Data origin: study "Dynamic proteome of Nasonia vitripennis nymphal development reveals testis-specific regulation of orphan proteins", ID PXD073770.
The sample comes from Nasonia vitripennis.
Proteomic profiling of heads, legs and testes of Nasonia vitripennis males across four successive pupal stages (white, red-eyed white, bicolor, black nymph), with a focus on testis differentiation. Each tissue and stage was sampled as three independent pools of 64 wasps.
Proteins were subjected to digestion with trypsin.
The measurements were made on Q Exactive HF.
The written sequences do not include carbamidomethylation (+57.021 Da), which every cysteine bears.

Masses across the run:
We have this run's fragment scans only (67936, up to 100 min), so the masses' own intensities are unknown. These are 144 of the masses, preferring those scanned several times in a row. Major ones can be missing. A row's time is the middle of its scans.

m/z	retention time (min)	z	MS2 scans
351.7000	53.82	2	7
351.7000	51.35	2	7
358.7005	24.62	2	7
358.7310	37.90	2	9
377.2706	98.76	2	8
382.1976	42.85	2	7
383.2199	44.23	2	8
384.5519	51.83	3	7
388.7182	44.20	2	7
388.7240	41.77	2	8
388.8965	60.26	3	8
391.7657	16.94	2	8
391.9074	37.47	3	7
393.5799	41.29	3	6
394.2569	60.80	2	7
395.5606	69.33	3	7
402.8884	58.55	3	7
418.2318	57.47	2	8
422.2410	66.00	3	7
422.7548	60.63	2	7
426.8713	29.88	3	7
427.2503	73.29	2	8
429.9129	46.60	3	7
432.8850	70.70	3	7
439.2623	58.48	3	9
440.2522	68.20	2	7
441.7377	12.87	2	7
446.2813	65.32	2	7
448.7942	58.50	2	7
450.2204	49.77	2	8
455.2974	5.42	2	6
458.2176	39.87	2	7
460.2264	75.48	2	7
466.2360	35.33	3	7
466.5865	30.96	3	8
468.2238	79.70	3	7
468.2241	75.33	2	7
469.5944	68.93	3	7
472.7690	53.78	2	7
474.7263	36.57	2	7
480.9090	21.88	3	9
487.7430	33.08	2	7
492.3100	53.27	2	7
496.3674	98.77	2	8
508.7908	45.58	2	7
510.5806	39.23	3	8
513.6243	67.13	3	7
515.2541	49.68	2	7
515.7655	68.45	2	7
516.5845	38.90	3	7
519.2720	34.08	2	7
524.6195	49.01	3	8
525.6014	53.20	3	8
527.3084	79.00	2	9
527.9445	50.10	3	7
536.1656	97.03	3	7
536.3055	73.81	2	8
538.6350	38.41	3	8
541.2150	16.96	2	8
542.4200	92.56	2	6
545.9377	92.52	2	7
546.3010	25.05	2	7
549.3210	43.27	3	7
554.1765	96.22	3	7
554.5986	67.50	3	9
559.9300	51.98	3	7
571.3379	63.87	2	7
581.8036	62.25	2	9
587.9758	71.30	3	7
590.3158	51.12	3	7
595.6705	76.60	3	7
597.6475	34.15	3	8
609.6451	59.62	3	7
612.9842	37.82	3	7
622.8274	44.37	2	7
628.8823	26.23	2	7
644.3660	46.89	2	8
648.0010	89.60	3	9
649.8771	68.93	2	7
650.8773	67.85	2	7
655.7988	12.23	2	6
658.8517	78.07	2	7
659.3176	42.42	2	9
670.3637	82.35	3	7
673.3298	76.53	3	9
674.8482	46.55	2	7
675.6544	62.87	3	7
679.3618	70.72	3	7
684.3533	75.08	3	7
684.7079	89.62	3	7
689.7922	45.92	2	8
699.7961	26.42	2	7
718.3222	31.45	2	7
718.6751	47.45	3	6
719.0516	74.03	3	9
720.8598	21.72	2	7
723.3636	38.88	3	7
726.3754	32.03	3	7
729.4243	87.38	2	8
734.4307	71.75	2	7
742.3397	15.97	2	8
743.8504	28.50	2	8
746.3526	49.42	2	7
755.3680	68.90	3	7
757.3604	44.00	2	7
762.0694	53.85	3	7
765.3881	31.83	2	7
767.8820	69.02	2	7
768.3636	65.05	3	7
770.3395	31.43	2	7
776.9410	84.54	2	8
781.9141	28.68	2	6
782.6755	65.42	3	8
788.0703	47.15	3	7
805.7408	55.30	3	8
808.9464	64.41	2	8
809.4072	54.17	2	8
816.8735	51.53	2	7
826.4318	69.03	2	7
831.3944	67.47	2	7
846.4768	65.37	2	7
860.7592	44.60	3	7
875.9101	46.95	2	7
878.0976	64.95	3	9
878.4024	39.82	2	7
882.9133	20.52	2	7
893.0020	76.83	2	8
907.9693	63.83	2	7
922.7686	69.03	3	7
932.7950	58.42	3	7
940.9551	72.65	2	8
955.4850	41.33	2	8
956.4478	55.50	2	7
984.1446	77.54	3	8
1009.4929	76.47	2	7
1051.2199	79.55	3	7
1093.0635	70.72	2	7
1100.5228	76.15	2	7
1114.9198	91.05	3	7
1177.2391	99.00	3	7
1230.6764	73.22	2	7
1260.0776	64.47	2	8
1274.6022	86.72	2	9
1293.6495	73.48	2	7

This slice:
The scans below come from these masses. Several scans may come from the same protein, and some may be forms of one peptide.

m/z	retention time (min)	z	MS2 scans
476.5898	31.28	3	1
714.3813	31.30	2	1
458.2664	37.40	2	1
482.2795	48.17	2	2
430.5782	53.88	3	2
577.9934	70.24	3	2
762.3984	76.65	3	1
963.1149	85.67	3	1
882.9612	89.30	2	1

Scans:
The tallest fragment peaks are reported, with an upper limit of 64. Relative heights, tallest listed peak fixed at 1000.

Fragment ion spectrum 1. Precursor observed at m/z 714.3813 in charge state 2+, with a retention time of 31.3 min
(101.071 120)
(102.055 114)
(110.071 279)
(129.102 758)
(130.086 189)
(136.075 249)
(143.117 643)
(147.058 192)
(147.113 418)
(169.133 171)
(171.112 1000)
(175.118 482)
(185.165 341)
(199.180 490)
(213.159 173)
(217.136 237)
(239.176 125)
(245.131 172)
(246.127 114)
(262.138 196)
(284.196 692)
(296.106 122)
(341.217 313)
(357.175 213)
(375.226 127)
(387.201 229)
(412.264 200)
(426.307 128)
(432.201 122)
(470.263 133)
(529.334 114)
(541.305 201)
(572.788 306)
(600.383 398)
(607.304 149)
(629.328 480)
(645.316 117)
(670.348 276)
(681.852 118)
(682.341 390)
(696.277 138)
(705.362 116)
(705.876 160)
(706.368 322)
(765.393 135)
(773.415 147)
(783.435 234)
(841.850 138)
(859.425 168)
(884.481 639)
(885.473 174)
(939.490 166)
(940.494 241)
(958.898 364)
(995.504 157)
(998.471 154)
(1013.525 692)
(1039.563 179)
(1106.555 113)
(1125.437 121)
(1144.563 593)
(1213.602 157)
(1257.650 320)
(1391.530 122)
Fragment assignments: 147.11 -> y1, 412.26 -> y3, 541.31 -> y4, 670.35 -> y5, 783.44 -> y6, 884.48 -> y7, 1013.53 -> y8, 1144.56 -> y9, 572.79 -> y9^2+, 1257.65 -> y10, 629.33 -> y10^2+, 171.11 -> b2, 284.20 -> b3, 129.10 -> y1-H2O, 130.09 -> y1-NH3, 995.50 -> y8-H2O, 143.12 -> a2, 185.17 -> int. VL-CO, 213.16 -> int. VL, 217.14 -> int. LM-CO, 245.13 -> int. LM, 102.06 -> imm(E), 110.07 -> imm(H)
Proposed peptides:
1. AVLMETIEEHKK	0.99

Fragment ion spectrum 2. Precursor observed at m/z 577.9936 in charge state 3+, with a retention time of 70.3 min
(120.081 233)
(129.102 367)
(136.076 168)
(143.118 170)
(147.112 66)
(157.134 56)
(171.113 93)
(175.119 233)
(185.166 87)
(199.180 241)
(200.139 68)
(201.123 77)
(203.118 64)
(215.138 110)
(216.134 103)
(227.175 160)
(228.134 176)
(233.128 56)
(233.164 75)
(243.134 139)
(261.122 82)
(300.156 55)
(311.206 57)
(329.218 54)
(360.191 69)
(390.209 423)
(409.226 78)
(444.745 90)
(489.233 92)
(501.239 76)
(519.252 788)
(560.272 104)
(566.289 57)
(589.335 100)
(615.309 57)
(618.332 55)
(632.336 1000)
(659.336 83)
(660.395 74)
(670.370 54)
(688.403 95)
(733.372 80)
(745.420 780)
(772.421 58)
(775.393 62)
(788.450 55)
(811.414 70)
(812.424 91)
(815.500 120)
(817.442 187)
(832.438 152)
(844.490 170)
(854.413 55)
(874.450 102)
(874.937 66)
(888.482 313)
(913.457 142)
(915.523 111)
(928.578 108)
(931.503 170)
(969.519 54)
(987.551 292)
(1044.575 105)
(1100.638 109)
Fragment assignments: 175.12 -> y1, 390.21 -> y3, 519.25 -> y4, 632.34 -> y5, 745.42 -> y6, 844.49 -> y7, 915.52 -> y8, 1044.58 -> y9, 216.13 -> b2, 329.22 -> b3, 589.34 -> b5, 688.40 -> b6, 817.44 -> b7, 409.23 -> b7^2+, 888.48 -> b8, 444.75 -> b8^2+, 987.55 -> b9, 1100.64 -> b10, 501.24 -> y4-H2O, 615.31 -> y5-NH3, 311.21 -> b3-H2O, 143.12 -> int. AV-CO, 171.11 -> int. AV, 199.18 -> int. IL-CO, 215.14 -> int. LE-CO, 227.18 -> int. IL, 233.13 -> int. PY-CO, 243.13 -> int. LE, 261.12 -> int. PY, 300.16 -> int. VEA, 360.19 -> int. PYV, 489.23 -> int. PYVE, 560.27 -> int. PYVEA, 659.34 -> int. PYVEAV, 136.08 -> imm(Y)
Proposed peptides:
1. SKLPYVEAVILESQR	0.99

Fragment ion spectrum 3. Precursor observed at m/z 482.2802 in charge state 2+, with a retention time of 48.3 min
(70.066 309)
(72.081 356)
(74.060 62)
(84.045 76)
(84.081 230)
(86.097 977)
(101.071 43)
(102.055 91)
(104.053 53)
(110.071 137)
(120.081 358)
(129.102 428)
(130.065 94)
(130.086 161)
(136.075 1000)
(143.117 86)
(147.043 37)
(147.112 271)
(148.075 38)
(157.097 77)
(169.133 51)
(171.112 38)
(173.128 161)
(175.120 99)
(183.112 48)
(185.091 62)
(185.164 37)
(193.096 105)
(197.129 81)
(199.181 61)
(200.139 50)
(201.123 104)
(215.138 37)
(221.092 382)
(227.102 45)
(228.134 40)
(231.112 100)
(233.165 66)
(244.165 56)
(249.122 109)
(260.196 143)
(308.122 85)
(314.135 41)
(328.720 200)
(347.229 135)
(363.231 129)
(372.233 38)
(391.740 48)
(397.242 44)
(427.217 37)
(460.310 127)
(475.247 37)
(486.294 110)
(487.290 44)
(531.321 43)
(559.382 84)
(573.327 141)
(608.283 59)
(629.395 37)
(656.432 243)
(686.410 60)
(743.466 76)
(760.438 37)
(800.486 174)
Fragment assignments: 147.11 -> y1, 260.20 -> y2, 347.23 -> y3, 460.31 -> y4, 559.38 -> y5, 656.43 -> y6, 328.72 -> y6^2+, 743.47 -> y7, 372.23 -> y7^2+, 800.49 -> y8, 221.09 -> b2, 308.12 -> b3, 129.10 -> y1-H2O, 130.09 -> y1-NH3, 363.23 -> y7-H2O^2+, 391.74 -> y8-H2O^2+, 193.10 -> a2, 157.10 -> int. SP-CO, 169.13 -> int. PV-CO, 173.13 -> int. IS-CO, 183.11 -> int. IS-H2O, 185.09 -> int. SP, 197.13 -> int. PV, 201.12 -> int. IS, 397.24 -> int. SPVI, 70.07 -> imm(P), 72.08 -> imm(V), 84.08 -> imm(K-NH3), 86.10 -> imm(L/I), 136.08 -> imm(Y)
Proposed peptides:
1. YGSPVISLK	0.99

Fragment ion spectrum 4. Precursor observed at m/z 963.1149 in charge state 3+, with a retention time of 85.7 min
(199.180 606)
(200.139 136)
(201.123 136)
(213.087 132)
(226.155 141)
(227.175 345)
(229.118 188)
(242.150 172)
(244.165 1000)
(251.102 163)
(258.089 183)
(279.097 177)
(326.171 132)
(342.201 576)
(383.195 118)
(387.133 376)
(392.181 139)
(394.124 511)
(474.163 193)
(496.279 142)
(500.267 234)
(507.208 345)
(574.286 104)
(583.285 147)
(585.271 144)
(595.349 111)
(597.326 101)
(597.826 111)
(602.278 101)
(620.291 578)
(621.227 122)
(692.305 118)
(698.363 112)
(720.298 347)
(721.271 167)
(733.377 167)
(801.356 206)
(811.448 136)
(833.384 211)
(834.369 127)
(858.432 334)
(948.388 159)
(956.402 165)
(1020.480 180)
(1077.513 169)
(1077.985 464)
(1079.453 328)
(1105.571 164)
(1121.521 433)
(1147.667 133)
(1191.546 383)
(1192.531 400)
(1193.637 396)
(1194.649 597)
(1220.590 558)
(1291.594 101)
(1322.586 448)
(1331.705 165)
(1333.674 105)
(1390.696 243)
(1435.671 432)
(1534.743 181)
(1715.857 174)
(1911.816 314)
Fragment assignments: 244.17 -> y2, 583.29 -> y5, 801.36 -> y7, 1191.55 -> y10, 1322.59 -> y11, 1435.67 -> y12, 1534.74 -> y13, 1077.99 -> y18^2+, 227.18 -> b2, 342.20 -> b3, 620.29 -> b5, 733.38 -> b6, 226.16 -> y2-H2O, 602.28 -> b5-H2O, 199.18 -> a2, 326.17 -> int. DIP, 387.13 -> int. PCE, 392.18 -> int. LDY, 394.12 -> int. DYD, 474.16 -> int. PCES, 507.21 -> int. LDYD, 720.30 -> int. PCESFV
Proposed peptides:
1. LLDYDIPCESFVIMNLYSMHSDPK	0.99

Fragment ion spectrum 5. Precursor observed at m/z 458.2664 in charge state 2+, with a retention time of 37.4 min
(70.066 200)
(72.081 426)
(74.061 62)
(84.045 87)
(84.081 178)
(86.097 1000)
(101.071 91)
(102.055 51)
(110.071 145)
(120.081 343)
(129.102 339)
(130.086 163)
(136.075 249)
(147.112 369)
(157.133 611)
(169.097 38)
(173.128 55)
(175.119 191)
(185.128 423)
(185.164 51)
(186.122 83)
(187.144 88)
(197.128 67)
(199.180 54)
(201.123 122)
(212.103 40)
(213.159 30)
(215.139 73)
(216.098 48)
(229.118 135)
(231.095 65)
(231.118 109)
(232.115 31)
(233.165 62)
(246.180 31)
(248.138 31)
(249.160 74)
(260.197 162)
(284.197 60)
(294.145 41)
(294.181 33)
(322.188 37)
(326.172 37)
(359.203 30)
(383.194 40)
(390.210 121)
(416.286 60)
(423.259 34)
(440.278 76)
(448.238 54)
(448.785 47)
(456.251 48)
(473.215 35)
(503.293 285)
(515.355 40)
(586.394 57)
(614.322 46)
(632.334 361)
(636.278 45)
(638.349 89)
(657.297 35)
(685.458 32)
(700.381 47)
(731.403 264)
Fragment assignments: 175.12 -> y1, 390.21 -> y3, 503.29 -> y4, 632.33 -> y5, 731.40 -> y6, 185.13 -> b2, 284.20 -> b3, 614.32 -> y5-H2O, 157.13 -> a2, 173.13 -> int. LS-CO, 185.16 -> int. LV-CO, 201.12 -> int. LS, 213.16 -> int. LV, 216.10 -> int. SQ, 229.12 -> int. VE, 72.08 -> imm(V), 84.05 -> imm(E-H2O), 86.10 -> imm(L/I), 101.07 -> imm(Q), 102.06 -> imm(E)
Proposed peptides:
1. ALVELSQR	0.85
2. IAVELTNR	0.10

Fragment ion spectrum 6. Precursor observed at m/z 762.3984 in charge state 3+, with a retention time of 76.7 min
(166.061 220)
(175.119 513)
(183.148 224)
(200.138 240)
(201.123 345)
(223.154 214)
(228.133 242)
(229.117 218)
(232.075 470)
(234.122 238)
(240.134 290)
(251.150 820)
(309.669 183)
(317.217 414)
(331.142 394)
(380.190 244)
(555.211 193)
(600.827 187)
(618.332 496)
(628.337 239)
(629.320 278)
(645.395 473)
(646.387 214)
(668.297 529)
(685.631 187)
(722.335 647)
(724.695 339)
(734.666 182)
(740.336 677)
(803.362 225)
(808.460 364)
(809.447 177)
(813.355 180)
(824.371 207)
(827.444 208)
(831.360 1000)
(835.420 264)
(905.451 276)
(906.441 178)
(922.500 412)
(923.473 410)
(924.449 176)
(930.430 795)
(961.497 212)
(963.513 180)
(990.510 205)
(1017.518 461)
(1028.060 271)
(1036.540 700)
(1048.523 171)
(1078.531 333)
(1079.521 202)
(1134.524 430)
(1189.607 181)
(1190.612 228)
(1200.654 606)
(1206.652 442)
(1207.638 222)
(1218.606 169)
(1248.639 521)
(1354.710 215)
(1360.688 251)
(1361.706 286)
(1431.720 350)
Fragment assignments: 722.34 -> y6, 835.42 -> y7, 963.51 -> y8, 1078.53 -> y9, 1248.64 -> y11, 1361.71 -> y12, 1017.52 -> y18^2+, 251.15 -> b2, 380.19 -> b3, 824.37 -> b7, 1036.54 -> b9, 1206.65 -> b11, 905.45 -> b8-H2O, 1431.72 -> b13-H2O, 223.15 -> a2
Proposed peptides:
1. LHEEIDSVIGLDKLPEFSDK isolated at M+1	0.90

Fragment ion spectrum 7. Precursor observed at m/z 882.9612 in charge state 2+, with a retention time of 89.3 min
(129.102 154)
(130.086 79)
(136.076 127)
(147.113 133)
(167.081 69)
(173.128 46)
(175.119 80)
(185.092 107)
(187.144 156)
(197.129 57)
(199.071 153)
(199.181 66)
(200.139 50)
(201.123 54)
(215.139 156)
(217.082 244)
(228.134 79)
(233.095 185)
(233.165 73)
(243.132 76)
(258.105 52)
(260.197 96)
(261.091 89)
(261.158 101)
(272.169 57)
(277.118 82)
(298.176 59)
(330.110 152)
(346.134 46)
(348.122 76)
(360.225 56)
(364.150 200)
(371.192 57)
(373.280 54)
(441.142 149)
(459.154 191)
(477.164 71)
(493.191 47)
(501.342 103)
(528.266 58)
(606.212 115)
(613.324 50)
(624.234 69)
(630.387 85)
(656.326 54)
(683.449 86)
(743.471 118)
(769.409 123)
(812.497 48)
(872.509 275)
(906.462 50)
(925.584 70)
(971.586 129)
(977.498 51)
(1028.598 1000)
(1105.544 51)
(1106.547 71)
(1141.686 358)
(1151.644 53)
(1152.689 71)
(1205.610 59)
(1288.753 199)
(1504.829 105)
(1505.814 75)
Fragment assignments: 147.11 -> y1, 260.20 -> y2, 373.28 -> y3, 501.34 -> y4, 630.39 -> y5, 743.47 -> y6, 872.51 -> y7, 971.59 -> y8, 1028.60 -> y9, 1141.69 -> y10, 1288.75 -> y11, 1504.83 -> y13, 261.09 -> b2, 348.12 -> b3, 477.16 -> b4, 624.23 -> b5, 129.10 -> y1-H2O, 130.09 -> y1-NH3, 330.11 -> b3-H2O, 459.15 -> b4-H2O, 233.10 -> a2, 199.07 -> int. SE-H2O, 217.08 -> int. SE, 233.17 -> int. FI-CO, 261.16 -> int. FI, 277.12 -> int. EF, 364.15 -> int. SEF, 371.19 -> int. LEQ
Proposed peptides:
1. EMSEFIGVELEQILK	0.99

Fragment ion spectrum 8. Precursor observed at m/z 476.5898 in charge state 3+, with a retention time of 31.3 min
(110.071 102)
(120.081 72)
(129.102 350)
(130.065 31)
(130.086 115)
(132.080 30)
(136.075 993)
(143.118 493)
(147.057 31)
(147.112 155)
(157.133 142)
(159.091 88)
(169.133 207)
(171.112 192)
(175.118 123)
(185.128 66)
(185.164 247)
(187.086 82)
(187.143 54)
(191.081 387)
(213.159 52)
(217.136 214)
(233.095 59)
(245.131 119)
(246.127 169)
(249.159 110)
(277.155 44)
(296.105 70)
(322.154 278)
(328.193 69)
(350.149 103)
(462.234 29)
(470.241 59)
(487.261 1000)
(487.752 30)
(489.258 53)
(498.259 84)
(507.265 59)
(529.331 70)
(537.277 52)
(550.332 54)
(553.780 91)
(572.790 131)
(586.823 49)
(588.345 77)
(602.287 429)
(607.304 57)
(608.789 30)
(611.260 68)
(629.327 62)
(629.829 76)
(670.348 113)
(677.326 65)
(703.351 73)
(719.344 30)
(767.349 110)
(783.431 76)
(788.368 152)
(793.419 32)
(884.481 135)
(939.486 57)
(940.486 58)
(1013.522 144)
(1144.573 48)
Same neutral mass as scan 1, at another charge and at about the same time. The peaks in common include scan 1's y1, y5, y6, y7, y8, y9, y9^2+ and y10^2+.
Fragment assignments: 147.11 -> y1, 670.35 -> y5, 783.43 -> y6, 884.48 -> y7, 1013.52 -> y8, 507.27 -> y8^2+, 1144.57 -> y9, 572.79 -> y9^2+, 629.33 -> y10^2+, 171.11 -> b2, 129.10 -> y1-H2O, 130.09 -> y1-NH3, 498.26 -> y8-H2O^2+, 143.12 -> a2, 110.07 -> imm(H), 629.83 -> y10^2+ isotope
Proposed peptides:
1. AVLMETIEEHKK	0.99

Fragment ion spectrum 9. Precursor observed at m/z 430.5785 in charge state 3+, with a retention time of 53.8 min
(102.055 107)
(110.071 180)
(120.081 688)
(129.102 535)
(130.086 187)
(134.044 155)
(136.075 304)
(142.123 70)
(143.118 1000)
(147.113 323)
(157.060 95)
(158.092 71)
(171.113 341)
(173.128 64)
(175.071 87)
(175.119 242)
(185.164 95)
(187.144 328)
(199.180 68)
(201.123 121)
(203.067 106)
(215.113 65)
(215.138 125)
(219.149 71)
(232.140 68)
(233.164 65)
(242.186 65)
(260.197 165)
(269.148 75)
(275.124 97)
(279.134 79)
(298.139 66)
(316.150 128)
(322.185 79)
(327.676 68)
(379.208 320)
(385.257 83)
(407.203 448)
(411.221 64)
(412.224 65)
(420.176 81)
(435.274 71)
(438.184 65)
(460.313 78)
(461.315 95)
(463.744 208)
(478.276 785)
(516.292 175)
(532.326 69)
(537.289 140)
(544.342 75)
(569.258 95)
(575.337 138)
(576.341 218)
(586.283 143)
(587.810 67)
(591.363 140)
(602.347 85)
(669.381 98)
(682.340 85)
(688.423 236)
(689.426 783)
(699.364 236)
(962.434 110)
Fragment assignments: 175.12 -> y1, 232.14 -> y2, 379.21 -> y3, 478.28 -> y4, 591.36 -> y5, 242.19 -> b2, 586.28 -> b5, 699.36 -> b6, 158.09 -> y1-NH3, 215.11 -> y2-NH3, 569.26 -> b5-NH3, 682.34 -> b6-NH3, 120.08 -> imm(F)
Proposed peptides:
1. IKDDNLIVFGR	0.98

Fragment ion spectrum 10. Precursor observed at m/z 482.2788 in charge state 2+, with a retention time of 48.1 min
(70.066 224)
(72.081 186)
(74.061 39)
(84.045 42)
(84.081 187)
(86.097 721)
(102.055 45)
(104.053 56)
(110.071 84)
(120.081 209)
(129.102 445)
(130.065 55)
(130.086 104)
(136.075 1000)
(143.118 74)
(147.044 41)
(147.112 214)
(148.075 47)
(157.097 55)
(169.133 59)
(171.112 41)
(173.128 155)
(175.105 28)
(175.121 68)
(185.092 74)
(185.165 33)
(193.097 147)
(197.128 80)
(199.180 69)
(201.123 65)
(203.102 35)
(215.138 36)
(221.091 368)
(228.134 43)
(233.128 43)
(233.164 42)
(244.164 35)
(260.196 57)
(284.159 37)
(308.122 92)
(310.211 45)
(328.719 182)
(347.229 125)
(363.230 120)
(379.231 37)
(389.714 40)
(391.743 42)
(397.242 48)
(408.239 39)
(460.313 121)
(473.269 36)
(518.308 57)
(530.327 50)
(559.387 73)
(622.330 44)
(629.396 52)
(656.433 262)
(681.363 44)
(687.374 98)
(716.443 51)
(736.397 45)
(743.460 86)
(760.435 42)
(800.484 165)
Same precursor as scan 3 and at about the same time. Recurring here: that scan's y1, y2, y3, y4, y6, y6^2+, y7 and y8.
Fragment assignments: 147.11 -> y1, 260.20 -> y2, 347.23 -> y3, 460.31 -> y4, 656.43 -> y6, 328.72 -> y6^2+, 743.46 -> y7, 800.48 -> y8, 221.09 -> b2, 308.12 -> b3, 129.10 -> y1-H2O, 130.09 -> y1-NH3, 363.23 -> y7-H2O^2+, 391.74 -> y8-H2O^2+, 193.10 -> a2, 473.27 -> precursor-H2O^2+, 157.10 -> int. SP-CO, 169.13 -> int. PV-CO, 173.13 -> int. IS-CO, 185.09 -> int. SP, 197.13 -> int. PV, 201.12 -> int. IS, 284.16 -> int. SPV, 310.21 -> int. PVI, 397.24 -> int. SPVI, 70.07 -> imm(P), 72.08 -> imm(V), 84.08 -> imm(K-NH3), 86.10 -> imm(L/I), 136.08 -> imm(Y)
Proposed peptides:
1. YGSPVISLK	0.99

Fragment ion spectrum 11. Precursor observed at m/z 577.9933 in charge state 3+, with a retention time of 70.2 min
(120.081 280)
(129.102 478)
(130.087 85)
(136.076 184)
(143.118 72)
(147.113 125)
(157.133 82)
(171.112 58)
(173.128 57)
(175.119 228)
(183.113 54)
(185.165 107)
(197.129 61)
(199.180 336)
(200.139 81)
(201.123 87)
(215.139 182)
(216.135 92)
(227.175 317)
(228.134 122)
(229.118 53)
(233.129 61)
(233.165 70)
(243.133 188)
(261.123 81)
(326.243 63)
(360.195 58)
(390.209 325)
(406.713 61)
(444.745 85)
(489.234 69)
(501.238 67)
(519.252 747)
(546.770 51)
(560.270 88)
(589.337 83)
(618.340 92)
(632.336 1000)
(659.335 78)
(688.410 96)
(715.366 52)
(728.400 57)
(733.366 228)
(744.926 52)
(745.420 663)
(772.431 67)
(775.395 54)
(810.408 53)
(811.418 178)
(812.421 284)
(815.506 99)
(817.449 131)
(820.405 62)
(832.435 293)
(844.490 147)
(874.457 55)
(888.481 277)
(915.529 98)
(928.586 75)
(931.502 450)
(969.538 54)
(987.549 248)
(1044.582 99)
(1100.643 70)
The same precursor as scan 2 and at about the same time. Recurring here: scan 2's y1, y3, y4, y5, y6, y7, y8 and y9.
Fragment assignments: 175.12 -> y1, 390.21 -> y3, 519.25 -> y4, 632.34 -> y5, 745.42 -> y6, 844.49 -> y7, 915.53 -> y8, 1044.58 -> y9, 216.14 -> b2, 589.34 -> b5, 688.41 -> b6, 817.45 -> b7, 888.48 -> b8, 444.75 -> b8^2+, 987.55 -> b9, 1100.64 -> b10, 501.24 -> y4-H2O, 728.40 -> y6-NH3, 969.54 -> b9-H2O, 143.12 -> int. AV-CO, 171.11 -> int. AV, 199.18 -> int. IL-CO, 201.12 -> int. VE-CO, 215.14 -> int. LE-CO, 227.18 -> int. IL, 229.12 -> int. VE, 233.13 -> int. PY-CO, 243.13 -> int. LE, 261.12 -> int. PY, 326.24 -> int. VIL, 489.23 -> int. PYVE, 560.27 -> int. PYVEA, 136.08 -> imm(Y)
Proposed peptides:
1. SKLPYVEAVILESQR	0.99

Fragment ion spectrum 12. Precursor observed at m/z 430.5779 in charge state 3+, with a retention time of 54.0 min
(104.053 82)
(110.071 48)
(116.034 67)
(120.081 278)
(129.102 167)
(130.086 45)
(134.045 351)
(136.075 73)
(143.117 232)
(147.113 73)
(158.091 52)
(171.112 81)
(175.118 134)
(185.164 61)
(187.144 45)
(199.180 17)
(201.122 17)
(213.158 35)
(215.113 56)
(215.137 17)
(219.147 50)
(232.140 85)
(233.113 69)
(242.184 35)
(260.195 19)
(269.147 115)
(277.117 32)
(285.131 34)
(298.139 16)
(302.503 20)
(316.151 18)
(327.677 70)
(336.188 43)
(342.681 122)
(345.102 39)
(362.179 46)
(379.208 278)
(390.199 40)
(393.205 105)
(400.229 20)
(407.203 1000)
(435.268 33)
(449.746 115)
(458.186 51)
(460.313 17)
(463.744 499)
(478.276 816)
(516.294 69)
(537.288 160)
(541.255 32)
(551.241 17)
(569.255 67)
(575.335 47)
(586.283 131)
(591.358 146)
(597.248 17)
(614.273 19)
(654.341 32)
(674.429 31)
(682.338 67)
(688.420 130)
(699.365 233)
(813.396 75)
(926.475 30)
The same precursor as scan 9 and at about the same time. The peaks in common include that scan's b2, b5, b6, y1, y2, y3, y4 and y5.
Fragment assignments: 175.12 -> y1, 232.14 -> y2, 379.21 -> y3, 478.28 -> y4, 591.36 -> y5, 242.18 -> b2, 586.28 -> b5, 699.37 -> b6, 158.09 -> y1-NH3, 215.11 -> y2-NH3, 362.18 -> y3-NH3, 569.26 -> b5-NH3, 285.13 -> b5-NH3^2+, 682.34 -> b6-NH3, 345.10 -> int. DDN, 458.19 -> int. DDNL, 120.08 -> imm(F)
Proposed peptides:
1. IKDDNLIVFGR	0.99
Looks chimeric with: RGSVHFELMVD (3+), giving 134.05 -> y1, 233.11 -> y2, 400.23 -> b4, 537.29 -> b5, 813.40 -> b7, 926.48 -> b8

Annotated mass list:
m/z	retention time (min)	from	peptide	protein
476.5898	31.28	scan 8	AVLMETIEEHKK	Retinoid-inducible serine carboxypeptidase (A0A7M7Q0L0)
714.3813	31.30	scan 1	AVLMETIEEHKK	Retinoid-inducible serine carboxypeptidase (A0A7M7Q0L0)
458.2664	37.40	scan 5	ALVELSQR	Retinoid-inducible serine carboxypeptidase (A0A7M7Q0L0)
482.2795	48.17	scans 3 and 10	YGSPVISLK	Retinoid-inducible serine carboxypeptidase (A0A7M7Q0L0)
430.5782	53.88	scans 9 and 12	IKDDNLIVFGR	Retinoid-inducible serine carboxypeptidase (A0A7M7Q0L0)
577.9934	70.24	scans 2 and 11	SKLPYVEAVILESQR	Retinoid-inducible serine carboxypeptidase (A0A7M7Q0L0)
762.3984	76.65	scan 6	LHEEIDSVIGLDKLPEFSDK isolated at M+1	Retinoid-inducible serine carboxypeptidase (A0A7M7Q0L0)
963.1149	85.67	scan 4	LLDYDIPCESFVIMNLYSMHSDPK	Retinoid-inducible serine carboxypeptidase (A0A7M7Q0L0)
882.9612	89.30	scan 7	EMSEFIGVELEQILK	Retinoid-inducible serine carboxypeptidase (A0A7M7Q0L0)

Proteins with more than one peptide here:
- Scans 1, 2, 3, 4, 5, 6, 7, 8, 9, 10, 11 and 12: 8 peptides of Retinoid-inducible serine carboxypeptidase (A0A7M7Q0L0). These scans cover residues 61-77, 149-163, 248-259, 328-362, 381-404 and 424-434 of its 854 residues.